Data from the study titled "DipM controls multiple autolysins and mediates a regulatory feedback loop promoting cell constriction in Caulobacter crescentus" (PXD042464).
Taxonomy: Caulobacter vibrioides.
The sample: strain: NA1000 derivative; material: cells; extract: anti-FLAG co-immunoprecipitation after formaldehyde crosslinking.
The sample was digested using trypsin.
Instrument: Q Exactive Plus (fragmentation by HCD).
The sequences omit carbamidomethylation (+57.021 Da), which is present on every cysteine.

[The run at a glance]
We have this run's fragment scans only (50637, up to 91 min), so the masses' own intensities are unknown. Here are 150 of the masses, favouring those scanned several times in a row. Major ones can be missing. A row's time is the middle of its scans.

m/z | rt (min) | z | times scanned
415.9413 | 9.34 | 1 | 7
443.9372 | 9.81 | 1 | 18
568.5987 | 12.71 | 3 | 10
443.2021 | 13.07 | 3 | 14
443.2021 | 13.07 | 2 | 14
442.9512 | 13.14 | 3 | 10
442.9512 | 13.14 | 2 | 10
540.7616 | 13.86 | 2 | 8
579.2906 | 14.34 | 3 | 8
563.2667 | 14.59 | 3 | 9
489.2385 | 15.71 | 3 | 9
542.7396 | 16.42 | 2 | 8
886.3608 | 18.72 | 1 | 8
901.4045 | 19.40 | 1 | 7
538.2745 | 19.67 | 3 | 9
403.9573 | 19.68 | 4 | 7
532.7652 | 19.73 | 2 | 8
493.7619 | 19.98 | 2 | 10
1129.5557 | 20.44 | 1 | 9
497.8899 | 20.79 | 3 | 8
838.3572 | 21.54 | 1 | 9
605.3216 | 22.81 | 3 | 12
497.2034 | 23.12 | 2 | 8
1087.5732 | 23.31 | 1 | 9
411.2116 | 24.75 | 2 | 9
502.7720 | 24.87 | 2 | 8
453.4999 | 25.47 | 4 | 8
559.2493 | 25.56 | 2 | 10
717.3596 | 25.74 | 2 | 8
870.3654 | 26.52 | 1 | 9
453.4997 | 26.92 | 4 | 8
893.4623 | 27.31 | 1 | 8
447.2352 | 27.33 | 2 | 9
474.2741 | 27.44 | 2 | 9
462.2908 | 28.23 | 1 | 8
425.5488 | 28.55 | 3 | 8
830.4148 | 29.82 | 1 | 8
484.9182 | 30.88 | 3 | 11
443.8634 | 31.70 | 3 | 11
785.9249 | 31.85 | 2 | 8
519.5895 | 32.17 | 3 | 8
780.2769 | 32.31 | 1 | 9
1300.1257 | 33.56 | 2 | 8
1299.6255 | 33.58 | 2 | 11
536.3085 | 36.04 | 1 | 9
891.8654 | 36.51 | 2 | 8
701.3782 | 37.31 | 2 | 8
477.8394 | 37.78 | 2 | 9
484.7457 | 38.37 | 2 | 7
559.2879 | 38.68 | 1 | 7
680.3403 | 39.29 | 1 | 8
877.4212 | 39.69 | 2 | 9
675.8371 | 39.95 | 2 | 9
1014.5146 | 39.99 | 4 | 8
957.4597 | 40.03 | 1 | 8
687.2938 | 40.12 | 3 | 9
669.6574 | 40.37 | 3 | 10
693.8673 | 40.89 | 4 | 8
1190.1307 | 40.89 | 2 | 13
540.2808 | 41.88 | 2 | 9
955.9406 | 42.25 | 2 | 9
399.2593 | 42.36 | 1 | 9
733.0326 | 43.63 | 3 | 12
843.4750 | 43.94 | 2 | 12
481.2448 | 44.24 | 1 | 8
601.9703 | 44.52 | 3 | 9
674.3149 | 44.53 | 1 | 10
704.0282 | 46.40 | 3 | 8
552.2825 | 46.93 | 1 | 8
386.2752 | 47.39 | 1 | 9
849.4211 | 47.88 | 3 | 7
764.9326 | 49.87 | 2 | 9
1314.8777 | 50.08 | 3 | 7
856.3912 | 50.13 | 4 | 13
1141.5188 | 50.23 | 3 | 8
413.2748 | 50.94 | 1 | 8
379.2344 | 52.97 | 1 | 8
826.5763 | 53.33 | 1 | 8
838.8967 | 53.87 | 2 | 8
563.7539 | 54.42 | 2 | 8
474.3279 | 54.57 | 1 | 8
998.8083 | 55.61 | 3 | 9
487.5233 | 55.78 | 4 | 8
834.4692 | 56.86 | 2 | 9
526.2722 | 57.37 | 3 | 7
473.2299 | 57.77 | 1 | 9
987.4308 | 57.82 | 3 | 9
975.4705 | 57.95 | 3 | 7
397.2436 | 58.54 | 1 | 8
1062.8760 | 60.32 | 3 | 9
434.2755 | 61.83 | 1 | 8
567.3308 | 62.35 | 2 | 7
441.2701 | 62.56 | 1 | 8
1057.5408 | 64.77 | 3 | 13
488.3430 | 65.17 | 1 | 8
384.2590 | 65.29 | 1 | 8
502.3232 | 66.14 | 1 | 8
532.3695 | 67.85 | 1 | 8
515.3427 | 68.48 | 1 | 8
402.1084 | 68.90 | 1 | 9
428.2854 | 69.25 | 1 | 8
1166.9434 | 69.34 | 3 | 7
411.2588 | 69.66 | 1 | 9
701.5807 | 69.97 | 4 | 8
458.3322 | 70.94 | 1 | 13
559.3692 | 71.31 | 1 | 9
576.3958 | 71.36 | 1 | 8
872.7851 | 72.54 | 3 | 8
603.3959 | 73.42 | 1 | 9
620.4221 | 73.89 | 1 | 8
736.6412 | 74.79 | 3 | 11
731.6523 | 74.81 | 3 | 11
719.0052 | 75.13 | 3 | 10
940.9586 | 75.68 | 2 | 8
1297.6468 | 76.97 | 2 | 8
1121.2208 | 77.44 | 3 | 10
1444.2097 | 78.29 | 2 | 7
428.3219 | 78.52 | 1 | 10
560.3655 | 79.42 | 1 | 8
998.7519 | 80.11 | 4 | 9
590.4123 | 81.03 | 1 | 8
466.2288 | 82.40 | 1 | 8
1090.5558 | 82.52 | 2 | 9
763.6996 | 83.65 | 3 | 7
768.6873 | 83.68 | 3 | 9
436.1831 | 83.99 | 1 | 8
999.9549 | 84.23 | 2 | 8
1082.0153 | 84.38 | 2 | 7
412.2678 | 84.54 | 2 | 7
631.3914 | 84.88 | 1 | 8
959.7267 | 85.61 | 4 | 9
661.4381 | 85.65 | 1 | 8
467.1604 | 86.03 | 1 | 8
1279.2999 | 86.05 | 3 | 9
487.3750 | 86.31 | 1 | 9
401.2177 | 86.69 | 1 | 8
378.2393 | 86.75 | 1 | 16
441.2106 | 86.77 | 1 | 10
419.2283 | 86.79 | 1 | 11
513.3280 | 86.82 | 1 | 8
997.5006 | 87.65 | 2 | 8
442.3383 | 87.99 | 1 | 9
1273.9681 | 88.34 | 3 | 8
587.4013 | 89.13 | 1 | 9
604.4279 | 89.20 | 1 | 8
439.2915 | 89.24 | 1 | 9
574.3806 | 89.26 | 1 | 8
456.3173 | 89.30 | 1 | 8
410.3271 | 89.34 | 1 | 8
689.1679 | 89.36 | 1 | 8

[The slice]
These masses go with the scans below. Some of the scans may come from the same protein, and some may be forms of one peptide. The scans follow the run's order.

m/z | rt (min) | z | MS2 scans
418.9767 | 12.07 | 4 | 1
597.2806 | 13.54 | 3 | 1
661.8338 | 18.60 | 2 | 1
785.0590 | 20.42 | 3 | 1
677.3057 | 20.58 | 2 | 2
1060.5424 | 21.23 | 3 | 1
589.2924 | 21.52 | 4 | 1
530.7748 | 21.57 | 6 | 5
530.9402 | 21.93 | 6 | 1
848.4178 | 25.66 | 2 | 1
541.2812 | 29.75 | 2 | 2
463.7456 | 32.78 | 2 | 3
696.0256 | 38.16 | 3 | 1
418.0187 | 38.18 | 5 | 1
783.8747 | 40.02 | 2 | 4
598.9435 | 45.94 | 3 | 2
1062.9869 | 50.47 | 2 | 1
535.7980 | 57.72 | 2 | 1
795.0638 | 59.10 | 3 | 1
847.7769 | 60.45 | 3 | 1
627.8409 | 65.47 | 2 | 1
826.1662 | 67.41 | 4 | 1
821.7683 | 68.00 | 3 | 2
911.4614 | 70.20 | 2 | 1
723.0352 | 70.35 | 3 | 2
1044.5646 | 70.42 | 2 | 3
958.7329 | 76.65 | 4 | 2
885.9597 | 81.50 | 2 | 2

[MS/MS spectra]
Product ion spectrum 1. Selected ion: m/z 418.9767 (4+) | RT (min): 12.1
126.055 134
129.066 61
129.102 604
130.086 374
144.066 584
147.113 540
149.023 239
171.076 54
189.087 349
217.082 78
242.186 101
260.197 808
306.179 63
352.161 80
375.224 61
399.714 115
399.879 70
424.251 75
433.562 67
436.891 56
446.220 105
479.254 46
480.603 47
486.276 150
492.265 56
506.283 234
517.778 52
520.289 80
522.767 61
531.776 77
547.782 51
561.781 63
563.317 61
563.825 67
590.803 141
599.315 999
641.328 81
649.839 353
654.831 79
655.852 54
Peak identities:
129.102 → y1-H2O
130.086 → y1-NH3
147.113 → y1
189.087 → a2
217.082 → b2
242.186 → y2-H2O
260.197 → y2
306.179 → y5++
352.161 → int. HVD
375.224 → y3
424.251 → y10+++
433.562 → b11+++
486.276 → y12+++
522.767 → b9-H2O++
531.776 → b9++
641.328 → b11-NH3++
649.839 → b11++
Rank 1: DTGELRRPHHVDLK [90%]
Source protein: Large ribosomal subunit protein bL32 (rpmF, B8GW65)

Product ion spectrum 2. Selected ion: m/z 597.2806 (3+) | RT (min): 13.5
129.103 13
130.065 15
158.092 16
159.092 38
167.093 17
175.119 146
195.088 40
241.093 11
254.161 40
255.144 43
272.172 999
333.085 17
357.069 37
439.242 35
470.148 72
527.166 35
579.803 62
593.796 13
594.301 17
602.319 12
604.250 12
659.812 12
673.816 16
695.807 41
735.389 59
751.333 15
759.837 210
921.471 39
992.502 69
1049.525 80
Peak identities: none
Rank 1: no peptide assigned

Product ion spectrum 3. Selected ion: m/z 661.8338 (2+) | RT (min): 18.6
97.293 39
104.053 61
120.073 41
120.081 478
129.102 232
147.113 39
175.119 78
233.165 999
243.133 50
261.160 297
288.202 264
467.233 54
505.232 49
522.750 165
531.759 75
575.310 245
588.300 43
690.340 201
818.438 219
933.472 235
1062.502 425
Peak identities:
120.081 → F immonium
175.119 → y1
233.165 → a2
243.133 → int. IE
261.160 → b2
288.202 → y2
467.233 → y8++
505.232 → b4
522.750 → y9-H2O++
531.759 → y9++
575.310 → y5
588.300 → y10++
690.340 → y6
818.438 → y7
933.472 → y8
1062.502 → y9
Rank 1: FIEDKDTGELR [99%]
Source protein: Large ribosomal subunit protein bL32 (rpmF, B8GW65)

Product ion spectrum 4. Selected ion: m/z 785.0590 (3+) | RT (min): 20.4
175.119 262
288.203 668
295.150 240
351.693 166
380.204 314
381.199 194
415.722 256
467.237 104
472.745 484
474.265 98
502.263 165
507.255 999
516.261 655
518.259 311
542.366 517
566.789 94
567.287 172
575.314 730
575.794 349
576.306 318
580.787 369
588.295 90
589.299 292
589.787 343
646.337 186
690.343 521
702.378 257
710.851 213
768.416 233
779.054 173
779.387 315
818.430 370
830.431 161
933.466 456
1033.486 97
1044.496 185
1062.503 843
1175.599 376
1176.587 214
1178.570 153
Relative to scan 3, the neutral mass is about 1030.50 Da heavier. Shared peaks include that scan's y2, y5, y6, y7, y8, y8++, y9 and y10++.
Peak identities:
175.119 → y1
288.203 → y2
295.150 → b5++
351.693 → b6++
380.204 → b7++
381.199 → b3
415.722 → b8++
467.237 → y8++
472.745 → b9++
474.265 → y4
507.255 → b10-H2O++
516.261 → b10++
518.259 → b4
575.314 → y5
580.787 → b11-H2O++
588.295 → y10++
589.299 → b5
589.787 → b11++
646.337 → b12++
690.343 → y6
702.378 → b6
710.851 → b13++
779.054 → p-H2O+++
779.387 → p-NH3+++
818.430 → y7
830.431 → b8
933.466 → y8
1033.486 → b19++
1044.496 → y9-H2O
1062.503 → y9
1175.599 → y10
1178.570 → b11
Rank 1: RSHHALGANSFIEDKDTGELR [99%]
Source protein: Large ribosomal subunit protein bL32 (rpmF, B8GW65)

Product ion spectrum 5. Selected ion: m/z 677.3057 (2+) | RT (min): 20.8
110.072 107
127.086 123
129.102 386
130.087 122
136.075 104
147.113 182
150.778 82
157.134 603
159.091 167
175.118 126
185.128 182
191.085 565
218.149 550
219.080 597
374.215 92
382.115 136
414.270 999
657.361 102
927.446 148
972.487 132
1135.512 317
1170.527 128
Peak identities:
159.091 → W immonium
175.118 → y1
191.085 → a2
219.080 → b2
1135.512 → y9
Rank 1: M(+15.99)AWTRDEMAAR [35%]; none of these [65%]
Source protein: a variant or close relative of Succinyl-CoA:3-ketoacid-coenzyme A transferase subunit B (CCNA_00207, A0A0H3C682), if the peptide is right

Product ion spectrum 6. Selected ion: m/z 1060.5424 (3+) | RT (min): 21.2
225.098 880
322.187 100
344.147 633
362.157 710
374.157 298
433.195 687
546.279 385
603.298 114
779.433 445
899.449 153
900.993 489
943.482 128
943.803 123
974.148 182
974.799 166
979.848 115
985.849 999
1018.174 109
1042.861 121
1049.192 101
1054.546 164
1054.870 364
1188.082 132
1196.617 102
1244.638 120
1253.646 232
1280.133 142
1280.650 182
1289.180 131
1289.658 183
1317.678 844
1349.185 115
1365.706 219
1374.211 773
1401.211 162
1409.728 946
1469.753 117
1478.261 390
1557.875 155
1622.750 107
Peak identities:
225.098 → b2
322.187 → int. HAL
344.147 → b3-H2O
362.157 → b3
433.195 → b4
546.279 → b5
603.298 → b6
779.433 → y13++
900.993 → y15++
985.849 → y26+++
1054.546 → p-H2O+++
1054.870 → p-NH3+++
1196.617 → y20++
1244.638 → y21-H2O++
1253.646 → y21++
1280.650 → y22-NH3++
1317.678 → y23++
1365.706 → y24-NH3++
1374.211 → y24++
1401.211 → y25-NH3++
1409.728 → y25++
1469.753 → y26-NH3++
1478.261 → y26++
1557.875 → y13
1622.750 → b15
Rank 1: SHHALGANSFIEDKDTGELRRPHHVDLK [90%]
Source protein: Large ribosomal subunit protein bL32 (rpmF, B8GW65)

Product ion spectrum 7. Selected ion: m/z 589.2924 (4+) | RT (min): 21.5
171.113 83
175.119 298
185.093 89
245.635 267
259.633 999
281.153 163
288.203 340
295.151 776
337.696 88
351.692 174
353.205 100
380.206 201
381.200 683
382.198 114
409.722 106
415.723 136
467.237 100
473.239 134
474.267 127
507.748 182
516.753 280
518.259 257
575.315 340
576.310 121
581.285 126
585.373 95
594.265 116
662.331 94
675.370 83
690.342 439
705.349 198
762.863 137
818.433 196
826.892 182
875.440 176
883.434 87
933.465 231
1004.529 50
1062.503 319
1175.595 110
Compared with scan 4, this peptide measures about 0.99 Da heavier. Recurring here: scan 4's y4, y5, y6, y7, y8, y8++, y9 and y10. Moved by the same mass, divided by the ion's charge: that scan's b9++ to 473.239, b10++ to 516.753.
Peak identities:
171.113 → int. LG
175.119 → y1
259.633 → b4++
288.203 → y2
295.151 → b5++
351.692 → b6++
353.205 → a3
380.206 → b7++
381.200 → b3
409.722 → y7++
415.723 → b8++
467.237 → y8++
473.239 → b9++
474.267 → y4
507.748 → b10-H2O++
516.753 → b10++
518.259 → b4
575.315 → y5
581.285 → b11-H2O++
690.342 → y6
705.349 → y12++
762.863 → y13++
818.433 → y7
826.892 → y15++
883.434 → y16++
933.465 → y8
1062.503 → y9
1175.595 → y10
Rank 1: RSHHALGAN(+0.98)SFIEDKDTGELR [99%]
Source protein: Large ribosomal subunit protein bL32 (rpmF, B8GW65)

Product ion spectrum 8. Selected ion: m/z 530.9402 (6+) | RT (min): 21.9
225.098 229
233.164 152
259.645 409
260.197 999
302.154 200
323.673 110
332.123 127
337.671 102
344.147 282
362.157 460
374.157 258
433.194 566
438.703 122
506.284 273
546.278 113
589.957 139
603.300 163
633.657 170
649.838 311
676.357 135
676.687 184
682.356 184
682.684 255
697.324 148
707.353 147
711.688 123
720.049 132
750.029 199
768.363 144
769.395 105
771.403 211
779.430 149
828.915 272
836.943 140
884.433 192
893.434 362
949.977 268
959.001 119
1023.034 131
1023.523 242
Peak identities:
225.098 → b2
260.197 → y2
302.154 → b6++
337.671 → b7++
344.147 → b3-H2O
362.157 → b3
433.194 → b4
546.278 → b5
603.300 → b6
682.356 → y17+++
682.684 → y17+++ isotope
720.049 → y18+++
779.430 → y13++
836.943 → y14++
1023.034 → y17++
Rank 1: SHHALGANSFIEDKDTGELRRPHHVDLK with an M+1 precursor [50%]; SHHALGAN(+0.98)SFIEDKDTGELRRPHHVDLK [25%]; none of these [25%]
Source protein: Large ribosomal subunit protein bL32 (rpmF, B8GW65), if the peptide is right

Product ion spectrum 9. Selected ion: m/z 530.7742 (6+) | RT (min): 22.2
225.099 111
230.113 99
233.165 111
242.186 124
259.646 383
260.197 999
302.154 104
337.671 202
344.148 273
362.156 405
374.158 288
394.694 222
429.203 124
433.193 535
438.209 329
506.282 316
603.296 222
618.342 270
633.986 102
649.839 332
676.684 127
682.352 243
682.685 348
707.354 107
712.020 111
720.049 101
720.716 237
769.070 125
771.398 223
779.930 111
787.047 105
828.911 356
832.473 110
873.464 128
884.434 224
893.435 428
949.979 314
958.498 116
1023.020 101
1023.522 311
Same neutral mass as scan 6, in a different charge state. Recurring here: scan 6's b2, b3, b4 and b6.
Peak identities:
225.099 → b2
242.186 → y2-H2O
260.197 → y2
302.154 → b6++
337.671 → b7++
344.148 → b3-H2O
362.156 → b3
394.694 → b8++
429.203 → b9-H2O++
433.193 → b4
438.209 → b9++
603.296 → b6
682.352 → y17+++
682.685 → y17+++ isotope
720.049 → y18+++
769.070 → y19+++
949.979 → y16-NH3++
958.498 → y16++
1023.020 → y17++
Rank 1: SHHALGANSFIEDKDTGELRRPHHVDLK [90%]
Source protein: Large ribosomal subunit protein bL32 (rpmF, B8GW65)

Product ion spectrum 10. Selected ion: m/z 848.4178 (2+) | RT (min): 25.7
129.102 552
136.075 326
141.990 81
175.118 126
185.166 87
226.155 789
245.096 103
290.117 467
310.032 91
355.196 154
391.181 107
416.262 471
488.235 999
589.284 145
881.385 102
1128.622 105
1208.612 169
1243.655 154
Peak identities:
136.075 → Y immonium
226.155 → int. PK
290.117 → b3
355.196 → int. PKE
391.181 → y3
488.235 → y4
589.284 → y5
881.385 → b8
1128.622 → y10
1208.612 → b11
1243.655 → y11
Rank 1: TGMYN(+0.98)GKQILTPKED [98%]
Source protein: Large ribosomal subunit protein bL32 (rpmF, B8GW65)

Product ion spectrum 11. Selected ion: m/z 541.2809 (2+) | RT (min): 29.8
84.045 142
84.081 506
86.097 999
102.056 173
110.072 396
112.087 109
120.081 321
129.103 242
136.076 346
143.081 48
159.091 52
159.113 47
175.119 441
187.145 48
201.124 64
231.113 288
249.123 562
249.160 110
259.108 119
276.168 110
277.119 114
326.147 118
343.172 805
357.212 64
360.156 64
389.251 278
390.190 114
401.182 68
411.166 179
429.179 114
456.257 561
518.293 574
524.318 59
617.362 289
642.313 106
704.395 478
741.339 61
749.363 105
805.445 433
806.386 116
Peak identities:
84.045 → E-H2O immonium
86.097 → L/I immonium
102.056 → a1
112.087 → R-NH3 immonium
120.081 → F immonium
175.119 → y1
249.123 → a2
259.108 → b2-H2O
276.168 → y2
277.119 → b2
360.156 → b3-H2O
389.251 → y3
518.293 → y4
617.362 → y5
704.395 → y6
805.445 → y7
806.386 → b7
Rank 1: EFTSVELTR [99%]
Source protein: Glutamyl-tRNA(Gln) amidotransferase subunit A (gatA, B8GZJ5)

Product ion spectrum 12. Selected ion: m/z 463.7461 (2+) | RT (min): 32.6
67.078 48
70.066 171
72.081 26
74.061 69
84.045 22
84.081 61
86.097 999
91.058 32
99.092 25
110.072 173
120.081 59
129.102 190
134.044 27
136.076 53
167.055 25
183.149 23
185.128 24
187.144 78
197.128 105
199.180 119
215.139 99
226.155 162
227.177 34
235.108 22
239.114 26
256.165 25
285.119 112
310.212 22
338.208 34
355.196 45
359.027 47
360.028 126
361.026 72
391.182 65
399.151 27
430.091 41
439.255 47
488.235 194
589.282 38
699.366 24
Relative to scan 10, this peptide measures about 769.34 Da lighter. Recurring here: that scan's y3, y4 and y5.
Peak identities:
70.066 → P immonium
74.061 → T immonium
84.045 → a1
84.081 → K-NH3 immonium
86.097 → L/I immonium
134.044 → y1
187.144 → int. LT-CO
197.128 → a2
199.180 → int. IL-CO
215.139 → int. LT
226.155 → int. PK
227.177 → int. IL
310.212 → a3
338.208 → b3
355.196 → int. PKE
391.182 → y3
439.255 → b4
488.235 → y4
589.282 → y5
Rank 1: (-17.03)-QILTPKED [98%]
Source protein: Large ribosomal subunit protein bL32 (rpmF, B8GW65)

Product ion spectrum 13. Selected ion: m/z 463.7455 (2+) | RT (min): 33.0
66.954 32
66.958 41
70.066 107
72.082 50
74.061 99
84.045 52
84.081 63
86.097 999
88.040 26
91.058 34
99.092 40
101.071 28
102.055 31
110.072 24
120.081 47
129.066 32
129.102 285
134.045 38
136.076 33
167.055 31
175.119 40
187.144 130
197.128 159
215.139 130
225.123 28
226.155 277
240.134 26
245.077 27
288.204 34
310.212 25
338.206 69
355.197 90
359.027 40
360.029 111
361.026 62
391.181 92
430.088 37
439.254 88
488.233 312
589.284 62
The same precursor as scan 12 and at about the same time. Recurring here: scan 12's b3, b4, y1, y3, y4 and y5.
Peak identities:
70.066 → P immonium
74.061 → T immonium
84.045 → a1
84.081 → K-NH3 immonium
86.097 → L/I immonium
88.040 → D immonium
101.071 → Q immonium
102.055 → E immonium
134.045 → y1
187.144 → int. LT-CO
197.128 → a2
215.139 → int. LT
225.123 → b2
226.155 → int. PK
245.077 → y2-H2O
310.212 → a3
338.206 → b3
355.197 → int. PKE
391.181 → y3
439.254 → b4
488.233 → y4
589.284 → y5
Rank 1: (-17.03)-QILTPKED [99%]
Source protein: Large ribosomal subunit protein bL32 (rpmF, B8GW65)

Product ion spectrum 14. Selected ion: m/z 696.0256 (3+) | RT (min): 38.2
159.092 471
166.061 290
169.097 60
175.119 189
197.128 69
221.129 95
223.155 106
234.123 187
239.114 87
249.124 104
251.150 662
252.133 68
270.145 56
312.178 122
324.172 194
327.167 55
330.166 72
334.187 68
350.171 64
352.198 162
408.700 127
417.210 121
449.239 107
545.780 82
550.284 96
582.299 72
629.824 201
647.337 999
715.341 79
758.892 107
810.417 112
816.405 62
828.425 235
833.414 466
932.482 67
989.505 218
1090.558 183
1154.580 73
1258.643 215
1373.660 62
Peak identities:
159.092 → W immonium
169.097 → int. PA
175.119 → y1
221.129 → int. TF-CO
223.155 → a2
239.114 → int. HT
249.124 → int. TF
251.150 → b2
252.133 → int. PAT-H2O
270.145 → int. PAT
312.178 → y2
324.172 → y5++
327.167 → int. PATG
330.166 → int. TID
334.187 → b3-H2O
350.171 → int. TFT
352.198 → b3
408.700 → y6-NH3++
417.210 → y6++
449.239 → y3
545.780 → y9++
550.284 → y4
582.299 → b5-H2O
629.824 → y11++
647.337 → y5
810.417 → b7-H2O
828.425 → b7
833.414 → y6
932.482 → y7
989.505 → y8
1090.558 → y9
1154.580 → b11
1258.643 → y11
1373.660 → y12
Rank 1: IHTFTIDPATGVWPTHHR [99%]
Source protein: Succinate--CoA ligase [ADP-forming] subunit beta (sucC, B8GYZ1)

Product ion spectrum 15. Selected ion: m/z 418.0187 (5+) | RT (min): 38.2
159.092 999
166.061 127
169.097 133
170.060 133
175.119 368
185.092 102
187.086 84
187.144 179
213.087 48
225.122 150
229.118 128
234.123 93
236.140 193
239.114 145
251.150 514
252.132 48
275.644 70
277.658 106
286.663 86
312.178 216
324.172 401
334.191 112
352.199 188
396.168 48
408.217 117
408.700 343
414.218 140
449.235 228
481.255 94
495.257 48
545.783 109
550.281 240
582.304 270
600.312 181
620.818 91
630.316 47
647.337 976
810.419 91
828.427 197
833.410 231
Same neutral mass as scan 14, at another charge and at about the same time. The peaks in common include scan 14's y1, y2, y3, y4, y5, y5++, y6 and y9++.
Peak identities:
159.092 → W immonium
169.097 → int. PA
175.119 → y1
185.092 → int. DP-CO
213.087 → int. DP
225.122 → y3++
229.118 → int. ID
239.114 → int. HT
251.150 → b2
275.644 → y4++
312.178 → y2
324.172 → y5++
334.191 → b3-H2O
352.199 → b3
408.700 → y6-NH3++
449.235 → y3
481.255 → b4-H2O
495.257 → y8++
545.783 → y9++
550.281 → y4
582.304 → b5-H2O
600.312 → b5
620.818 → y11-H2O++
630.316 → y5-NH3
647.337 → y5
810.419 → b7-H2O
828.427 → b7
833.410 → y6
Rank 1: IHTFTIDPATGVWPTHHR [99%]
Source protein: Succinate--CoA ligase [ADP-forming] subunit beta (sucC, B8GYZ1)

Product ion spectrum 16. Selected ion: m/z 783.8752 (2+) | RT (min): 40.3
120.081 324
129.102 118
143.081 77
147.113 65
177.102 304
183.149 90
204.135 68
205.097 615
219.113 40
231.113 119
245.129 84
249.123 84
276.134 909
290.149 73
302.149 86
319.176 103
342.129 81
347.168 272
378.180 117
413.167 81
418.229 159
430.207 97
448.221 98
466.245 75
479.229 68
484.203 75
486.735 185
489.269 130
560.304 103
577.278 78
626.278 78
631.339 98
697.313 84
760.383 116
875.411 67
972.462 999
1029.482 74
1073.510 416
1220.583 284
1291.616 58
Peak identities:
120.081 → F immonium
129.102 → y1-H2O
143.081 → int. AA
147.113 → y1
177.102 → a2
205.097 → b2
219.113 → int. FA
231.113 → int. FT-H2O
249.123 → int. FT
276.134 → b3
290.149 → int. FAA
319.176 → a4
342.129 → int. PDE
347.168 → b4
413.167 → int. PDEA
418.229 → y4
484.203 → int. PDEAA
486.735 → y10++
489.269 → y5
560.304 → y6
577.278 → b6-H2O
631.339 → y7
760.383 → y8
875.411 → y9
972.462 → y10
1073.510 → y11
Rank 1: GFAAFTPDEAAAAAEK [99%]
Source protein: Succinate--CoA ligase [ADP-forming] subunit beta (sucC, B8GYZ1)

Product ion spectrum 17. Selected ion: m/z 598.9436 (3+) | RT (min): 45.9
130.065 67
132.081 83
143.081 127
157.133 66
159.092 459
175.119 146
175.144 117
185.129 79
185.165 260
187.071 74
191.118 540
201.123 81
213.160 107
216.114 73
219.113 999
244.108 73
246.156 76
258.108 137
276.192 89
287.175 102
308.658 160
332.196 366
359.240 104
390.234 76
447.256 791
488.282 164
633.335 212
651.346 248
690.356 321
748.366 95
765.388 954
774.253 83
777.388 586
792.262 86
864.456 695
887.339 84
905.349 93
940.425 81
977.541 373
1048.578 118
Peak identities: none
Rank 1: no reliable match
Part of the spectrum fits: FALVNYEIAR, 2+, precursor 598.33. Ions: y1 175.119, b2 219.113, y2 246.156, b3 332.196, y3 359.240, y4 488.282, y5 651.346, y6 765.388, y7 864.456, y8 977.541, y9 1048.578

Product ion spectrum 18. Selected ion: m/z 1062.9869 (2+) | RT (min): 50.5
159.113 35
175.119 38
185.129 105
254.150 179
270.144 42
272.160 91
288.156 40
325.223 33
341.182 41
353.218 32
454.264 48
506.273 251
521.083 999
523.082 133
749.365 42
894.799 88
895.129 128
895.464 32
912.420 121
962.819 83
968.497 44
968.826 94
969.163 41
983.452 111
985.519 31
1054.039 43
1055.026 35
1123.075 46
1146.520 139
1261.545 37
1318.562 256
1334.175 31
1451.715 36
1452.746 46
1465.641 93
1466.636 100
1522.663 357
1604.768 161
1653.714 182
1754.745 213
Peak identities:
175.119 → y1
185.129 → b2
254.150 → b3-H2O
270.144 → int. SVT-H2O
272.160 → b3
288.156 → int. SVT
353.218 → b4-H2O
454.264 → b5-H2O
506.273 → y4
749.365 → y6
912.420 → y7
983.452 → y8
1146.520 → y9
1261.545 → y10
1318.562 → y11
1465.641 → y12
1466.636 → y12 isotope
1522.663 → y13
1653.714 → y14
1754.745 → y15
Rank 1: IASVTMGFGDYAYNEPYAR [99%]
Source protein: Chitooligosaccharide deacetylase (CCNA_02236, A0A0H3CA64)

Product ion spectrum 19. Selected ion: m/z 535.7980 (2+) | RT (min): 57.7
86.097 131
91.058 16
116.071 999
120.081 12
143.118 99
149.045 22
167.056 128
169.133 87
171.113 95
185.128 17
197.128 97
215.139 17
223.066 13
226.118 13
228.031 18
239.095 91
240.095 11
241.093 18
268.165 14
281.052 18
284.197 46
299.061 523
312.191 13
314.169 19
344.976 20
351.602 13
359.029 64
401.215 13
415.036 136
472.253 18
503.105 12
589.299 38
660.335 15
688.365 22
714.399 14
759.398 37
Peak identities:
86.097 → L/I immonium
116.071 → y1
120.081 → F immonium
143.118 → a2
171.113 → b2
185.128 → int. LA
197.128 → y2-H2O
215.139 → y2
226.118 → int. GAP
268.165 → int. APV
284.197 → b3
312.191 → y3
314.169 → int. LAE
688.365 → b7
759.398 → b8
Rank 1: AVLAEFGAPVP [99%]
Source protein: Succinate--CoA ligase [ADP-forming] subunit beta (sucC, B8GYZ1)

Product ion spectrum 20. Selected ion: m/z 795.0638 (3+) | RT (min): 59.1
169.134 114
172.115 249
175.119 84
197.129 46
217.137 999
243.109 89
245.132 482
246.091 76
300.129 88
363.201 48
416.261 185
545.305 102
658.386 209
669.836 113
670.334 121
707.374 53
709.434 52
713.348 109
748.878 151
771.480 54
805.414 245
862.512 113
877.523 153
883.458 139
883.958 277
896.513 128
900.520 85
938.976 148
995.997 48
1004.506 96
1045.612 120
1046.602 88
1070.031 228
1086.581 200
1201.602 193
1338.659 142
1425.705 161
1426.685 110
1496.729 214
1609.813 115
Peak identities:
175.119 → y1
217.137 → a2
243.109 → int. NQ
245.132 → b2
246.091 → int. MN
300.129 → int. NQG
416.261 → y4
545.305 → y5
658.386 → y6
669.836 → y12++
670.334 → y12++ isotope
713.348 → y13++
748.878 → y14++
771.480 → y7
805.414 → y15++
883.458 → y17++
883.958 → y17++ isotope
900.520 → y8
938.976 → y18-NH3++
995.997 → y19-NH3++
1004.506 → y19++
1070.031 → y20++
1086.581 → y10
1201.602 → y11
1338.659 → y12
1425.705 → y13
1496.729 → y14
1609.813 → y15
Rank 1: MLMNQGVIASHDGEEILEGLAR [99%]
Source protein: Argininosuccinate lyase (argH, Q9A683)

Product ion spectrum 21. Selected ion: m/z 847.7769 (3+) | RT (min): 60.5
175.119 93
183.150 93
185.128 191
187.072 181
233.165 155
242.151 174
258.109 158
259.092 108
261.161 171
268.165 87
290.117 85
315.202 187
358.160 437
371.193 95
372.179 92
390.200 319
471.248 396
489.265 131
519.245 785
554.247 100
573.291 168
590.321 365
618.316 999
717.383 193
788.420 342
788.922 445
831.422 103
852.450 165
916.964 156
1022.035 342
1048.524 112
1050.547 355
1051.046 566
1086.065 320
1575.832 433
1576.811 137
Peak identities:
175.119 → y1
185.128 → b2
242.151 → b3
258.109 → int. GEA
268.165 → int. GPL
371.193 → b4
788.420 → b17++
788.922 → b17++ isotope
852.450 → y16++
916.964 → y17++
1022.035 → y19++
1050.547 → y20++
1051.046 → y20++ isotope
1086.065 → y21++
1575.832 → b17
Rank 1: ALGEAGPLEGAPLGVKDLFCTNGVR [90%]
Source protein: Glutamyl-tRNA(Gln) amidotransferase subunit A (gatA, B8GZJ5)

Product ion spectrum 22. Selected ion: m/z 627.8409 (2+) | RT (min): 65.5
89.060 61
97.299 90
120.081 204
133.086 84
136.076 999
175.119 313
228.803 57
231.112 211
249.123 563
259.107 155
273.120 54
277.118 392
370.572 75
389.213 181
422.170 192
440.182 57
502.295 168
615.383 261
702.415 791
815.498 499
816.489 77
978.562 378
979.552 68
Peak identities:
120.081 → F immonium
136.076 → Y immonium
175.119 → y1
249.123 → a2
259.107 → b2-H2O
273.120 → y2-NH3
277.118 → b2
389.213 → y3
422.170 → b3-H2O
440.182 → b3
502.295 → y4
615.383 → y5
702.415 → y6
815.498 → y7
978.562 → y8
Rank 1: EFYLSLLVDR [99%]
Source protein: Succinate--CoA ligase [ADP-forming] subunit beta (sucC, B8GYZ1)

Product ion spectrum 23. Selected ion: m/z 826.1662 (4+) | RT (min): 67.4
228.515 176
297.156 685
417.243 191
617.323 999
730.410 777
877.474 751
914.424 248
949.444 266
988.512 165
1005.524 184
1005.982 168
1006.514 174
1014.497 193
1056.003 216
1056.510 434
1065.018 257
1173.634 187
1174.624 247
Peak identities:
297.156 → int. PAQ
417.243 → y3
617.323 → y5
730.410 → y6
877.474 → y7
914.424 → b17++
949.444 → b18-NH3++
988.512 → y8-NH3
1005.524 → y8
1005.982 → b19-NH3++
1014.497 → b19++
1056.003 → b20-H2O++
1056.510 → b20-NH3++
1065.018 → b20++
1173.634 → y10
Rank 1: DAGQPLGNHTWSHQNLASLTPAQFIAEIER [90%]
Source protein: Chitooligosaccharide deacetylase (CCNA_02236, A0A0H3CA64)

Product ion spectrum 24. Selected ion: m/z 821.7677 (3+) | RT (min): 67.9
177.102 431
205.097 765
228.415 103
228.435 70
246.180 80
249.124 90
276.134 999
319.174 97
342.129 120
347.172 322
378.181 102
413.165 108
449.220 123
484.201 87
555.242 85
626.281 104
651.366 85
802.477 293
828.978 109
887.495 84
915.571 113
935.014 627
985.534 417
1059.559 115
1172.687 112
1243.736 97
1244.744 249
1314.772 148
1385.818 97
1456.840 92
Against scan 16, the neutral mass is about 896.55 Da heavier. Shared peaks include scan 16's b2, b3 and b4. Shifted by that mass, divided by the ion's charge: that scan's y4 to 1314.772 (y13 here), y5 to 1385.818 (y14 here), y6 to 1456.840 (y15 here), y10++ to 935.014 (y19++ here).
Peak identities:
177.102 → a2
205.097 → b2
246.180 → y2
249.124 → int. FT
276.134 → b3
319.174 → a4
342.129 → int. PDE
347.172 → b4
413.165 → int. PDEA
484.201 → int. PDEAA
555.242 → int. PDEAAA
802.477 → y8
828.978 → y17++
915.571 → y9
935.014 → y19++
985.534 → y20++
1172.687 → y11
1243.736 → y12
1314.772 → y13
1385.818 → y14
1456.840 → y15
Rank 1: GFAAFTPDEAAAAAEKLGGPVFVVK [99%]
Source protein: Succinate--CoA ligase [ADP-forming] subunit beta (sucC, B8GYZ1)

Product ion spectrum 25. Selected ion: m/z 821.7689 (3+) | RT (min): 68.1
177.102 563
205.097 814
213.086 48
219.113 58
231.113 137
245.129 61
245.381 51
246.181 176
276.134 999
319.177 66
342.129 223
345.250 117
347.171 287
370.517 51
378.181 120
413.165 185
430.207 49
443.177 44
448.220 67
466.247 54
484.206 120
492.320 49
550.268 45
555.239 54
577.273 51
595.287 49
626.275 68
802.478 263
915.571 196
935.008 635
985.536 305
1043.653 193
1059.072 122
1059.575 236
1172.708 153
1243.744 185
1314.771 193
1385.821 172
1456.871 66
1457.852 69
Same precursor as scan 24 and at about the same time. The peaks in common include that scan's y9, y11, y12, y13, y14, y15, y19++ and y20++.
Peak identities:
177.102 → a2
205.097 → b2
213.086 → int. PD
219.113 → int. FA
246.181 → y2
276.134 → b3
319.177 → a4
342.129 → int. PDE
345.250 → y3
347.171 → b4
413.165 → int. PDEA
443.177 → int. TPDE
484.206 → int. PDEAA
492.320 → y4
555.239 → int. PDEAAA
577.273 → b6-H2O
595.287 → b6
802.478 → y8
915.571 → y9
935.008 → y19++
985.536 → y20++
1043.653 → y10
1059.072 → y21++
1059.575 → y21++ isotope
1172.708 → y11
1243.744 → y12
1314.771 → y13
1385.821 → y14
1456.871 → y15
Rank 1: GFAAFTPDEAAAAAEKLGGPVFVVK [99%]
Source protein: Succinate--CoA ligase [ADP-forming] subunit beta (sucC, B8GYZ1)

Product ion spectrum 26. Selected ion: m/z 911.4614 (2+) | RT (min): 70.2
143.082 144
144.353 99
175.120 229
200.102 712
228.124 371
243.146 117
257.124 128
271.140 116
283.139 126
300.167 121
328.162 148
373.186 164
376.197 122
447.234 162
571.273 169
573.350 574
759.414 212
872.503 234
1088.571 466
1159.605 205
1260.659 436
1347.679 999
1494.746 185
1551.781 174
Peak identities:
143.082 → b2
175.120 → y1
200.102 → b3
243.146 → a4
257.124 → int. AGAG
271.140 → b4
300.167 → a5
328.162 → b5
573.350 → y4
759.414 → y6
872.503 → y7
1088.571 → y9
1159.605 → y10
1260.659 → y11
1347.679 → y12
1494.746 → y13
1551.781 → y14
Rank 1: AAGAGFSTATDLADWLVR [99%]
Source protein: Argininosuccinate lyase (argH, Q9A683)

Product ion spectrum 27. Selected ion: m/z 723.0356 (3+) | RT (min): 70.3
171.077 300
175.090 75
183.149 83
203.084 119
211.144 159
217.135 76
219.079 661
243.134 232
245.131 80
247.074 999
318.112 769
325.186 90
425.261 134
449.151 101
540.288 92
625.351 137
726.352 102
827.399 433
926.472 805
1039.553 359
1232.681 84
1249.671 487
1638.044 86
Peak identities:
175.090 → int. MA-CO
183.149 → int. PL-CO
203.084 → int. MA
211.144 → int. PL
217.135 → int. ML-CO
219.079 → a2
243.134 → int. LE
245.131 → int. ML
247.074 → b2
318.112 → b3
325.186 → int. INP
425.261 → y3
449.151 → b4
540.288 → y4
625.351 → y11++
726.352 → y6
827.399 → y7
926.472 → y8
1039.553 → y9
Rank 1: DMAMLEINPLIVTADDHLR [99%]
Source protein: Succinate--CoA ligase [ADP-forming] subunit beta (sucC, B8GYZ1)

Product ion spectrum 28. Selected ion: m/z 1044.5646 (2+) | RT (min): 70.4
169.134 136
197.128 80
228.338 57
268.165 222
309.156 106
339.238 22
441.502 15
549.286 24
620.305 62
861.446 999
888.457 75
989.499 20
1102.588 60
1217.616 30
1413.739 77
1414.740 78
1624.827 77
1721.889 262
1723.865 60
Peak identities:
169.134 → int. PV-CO
197.128 → int. PV
268.165 → b3
309.156 → int. PPN
549.286 → y4
620.305 → int. PPNPVD
861.446 → y15++
888.457 → y7
989.499 → y8
1102.588 → y9
1217.616 → y10
1413.739 → y12
1414.740 → y12 isotope
1624.827 → y14
1721.889 → y15
Rank 1: GLPVPPNPVDLTPLETLCR [99%]
Source protein: Chitooligosaccharide deacetylase (CCNA_02236, A0A0H3CA64)

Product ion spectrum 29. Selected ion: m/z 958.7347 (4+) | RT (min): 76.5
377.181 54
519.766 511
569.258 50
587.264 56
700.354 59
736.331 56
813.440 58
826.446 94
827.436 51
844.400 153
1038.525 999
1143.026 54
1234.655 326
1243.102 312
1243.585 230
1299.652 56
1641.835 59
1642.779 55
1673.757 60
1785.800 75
Peak identities:
377.181 → int. FTQ
519.766 → y9++
569.258 → b6-H2O
587.264 → b6
700.354 → b7
736.331 → int. PDFTQF
813.440 → b8
826.446 → y7
1038.525 → y9
1234.655 → y11
1243.102 → b24++
1299.652 → b25++
Rank 1: TVEDAALLLTSMSGHDPKDSTSLDIPVPDFTQFVGK [60%]; none of these [40%]
Source protein: Glutamyl-tRNA(Gln) amidotransferase subunit A (gatA, B8GZJ5), if the peptide is right

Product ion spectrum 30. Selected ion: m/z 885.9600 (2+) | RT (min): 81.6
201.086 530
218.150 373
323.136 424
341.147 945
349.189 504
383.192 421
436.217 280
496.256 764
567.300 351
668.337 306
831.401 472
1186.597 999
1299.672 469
Peak identities:
201.086 → b2
218.150 → y2
341.147 → b4-H2O
349.189 → y3
496.256 → y4
567.300 → y5
668.337 → y6
831.401 → y7
1186.597 → y10
1299.672 → y11
Rank 1: EAASLLNQLYTAFMAK [99%]
Source protein: Succinate--CoA ligase [ADP-forming] subunit beta (sucC, B8GYZ1)

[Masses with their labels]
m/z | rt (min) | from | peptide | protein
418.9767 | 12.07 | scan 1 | DTGELRRPHHVDLK | rpmF
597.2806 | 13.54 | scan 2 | not assigned | -
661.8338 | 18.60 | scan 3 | FIEDKDTGELR | rpmF
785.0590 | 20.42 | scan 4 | RSHHALGANSFIEDKDTGELR | rpmF
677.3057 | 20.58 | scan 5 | M(+15.99)AWTRDEMAAR (only a guess) | a variant or close relative of Succinyl-CoA:3-ketoacid-coenzyme A transferase subunit B (A0A0H3C682), if the peptide is right
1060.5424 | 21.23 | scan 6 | SHHALGANSFIEDKDTGELRRPHHVDLK | rpmF
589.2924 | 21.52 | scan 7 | RSHHALGAN(+0.98)SFIEDKDTGELR | rpmF
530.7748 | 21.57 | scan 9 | SHHALGANSFIEDKDTGELRRPHHVDLK | rpmF
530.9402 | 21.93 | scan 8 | SHHALGANSFIEDKDTGELRRPHHVDLK with an M+1 precursor (only a guess) | rpmF, if the peptide is right
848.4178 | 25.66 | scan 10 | TGMYN(+0.98)GKQILTPKED | rpmF
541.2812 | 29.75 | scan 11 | EFTSVELTR | gatA
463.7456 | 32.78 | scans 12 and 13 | (-17.03)-QILTPKED | rpmF
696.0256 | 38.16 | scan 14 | IHTFTIDPATGVWPTHHR | sucC
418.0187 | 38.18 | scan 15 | IHTFTIDPATGVWPTHHR | sucC
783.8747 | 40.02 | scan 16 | GFAAFTPDEAAAAAEK | sucC
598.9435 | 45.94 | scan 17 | not assigned | -
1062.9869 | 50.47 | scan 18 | IASVTMGFGDYAYNEPYAR | Chitooligosaccharide deacetylase (A0A0H3CA64)
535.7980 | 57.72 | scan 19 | AVLAEFGAPVP | sucC
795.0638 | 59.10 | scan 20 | MLMNQGVIASHDGEEILEGLAR | argH
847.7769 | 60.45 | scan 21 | ALGEAGPLEGAPLGVKDLFCTNGVR | gatA
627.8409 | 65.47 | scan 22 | EFYLSLLVDR | sucC
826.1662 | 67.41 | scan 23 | DAGQPLGNHTWSHQNLASLTPAQFIAEIER | Chitooligosaccharide deacetylase (A0A0H3CA64)
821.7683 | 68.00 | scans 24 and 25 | GFAAFTPDEAAAAAEKLGGPVFVVK | sucC
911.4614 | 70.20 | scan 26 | AAGAGFSTATDLADWLVR | argH
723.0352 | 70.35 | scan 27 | DMAMLEINPLIVTADDHLR | sucC
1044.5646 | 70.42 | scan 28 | GLPVPPNPVDLTPLETLCR | Chitooligosaccharide deacetylase (A0A0H3CA64)
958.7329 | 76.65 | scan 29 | TVEDAALLLTSMSGHDPKDSTSLDIPVPDFTQFVGK (uncertain) | gatA, if the peptide is right
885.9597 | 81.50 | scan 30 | EAASLLNQLYTAFMAK | sucC

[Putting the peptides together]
- Scans 1, 3, 4, 6, 7, 9, 10, 12 and 13: 6 peptides of Large ribosomal subunit protein bL32 (rpmF, B8GW65). These scans cover residues 17-60 of its 60 residues. Scan 8 may belong here too.
- Scans 11 and 21: 2 peptides of Glutamyl-tRNA(Gln) amidotransferase subunit A (gatA, B8GZJ5). These scans cover residues 19-27 and 62-86 of its 489 residues. Scan 29 may belong here too.
- Scans 14, 15, 16, 19, 22, 24, 25, 27 and 30: 7 peptides of Succinate--CoA ligase [ADP-forming] subunit beta (sucC, B8GYZ1). These scans cover residues 10-20, 22-46, 117-126, 154-171 and 186-220 of its 399 residues.
- Scans 18, 23 and 28: 3 peptides of Chitooligosaccharide deacetylase (CCNA_02236, A0A0H3CA64). These scans cover residues 86-115, 160-178 and 283-301 of its 301 residues.
- Scans 20 and 26: 2 peptides of Argininosuccinate lyase (argH, Q9A683). These scans cover residues 41-62 and 356-373 of its 455 residues.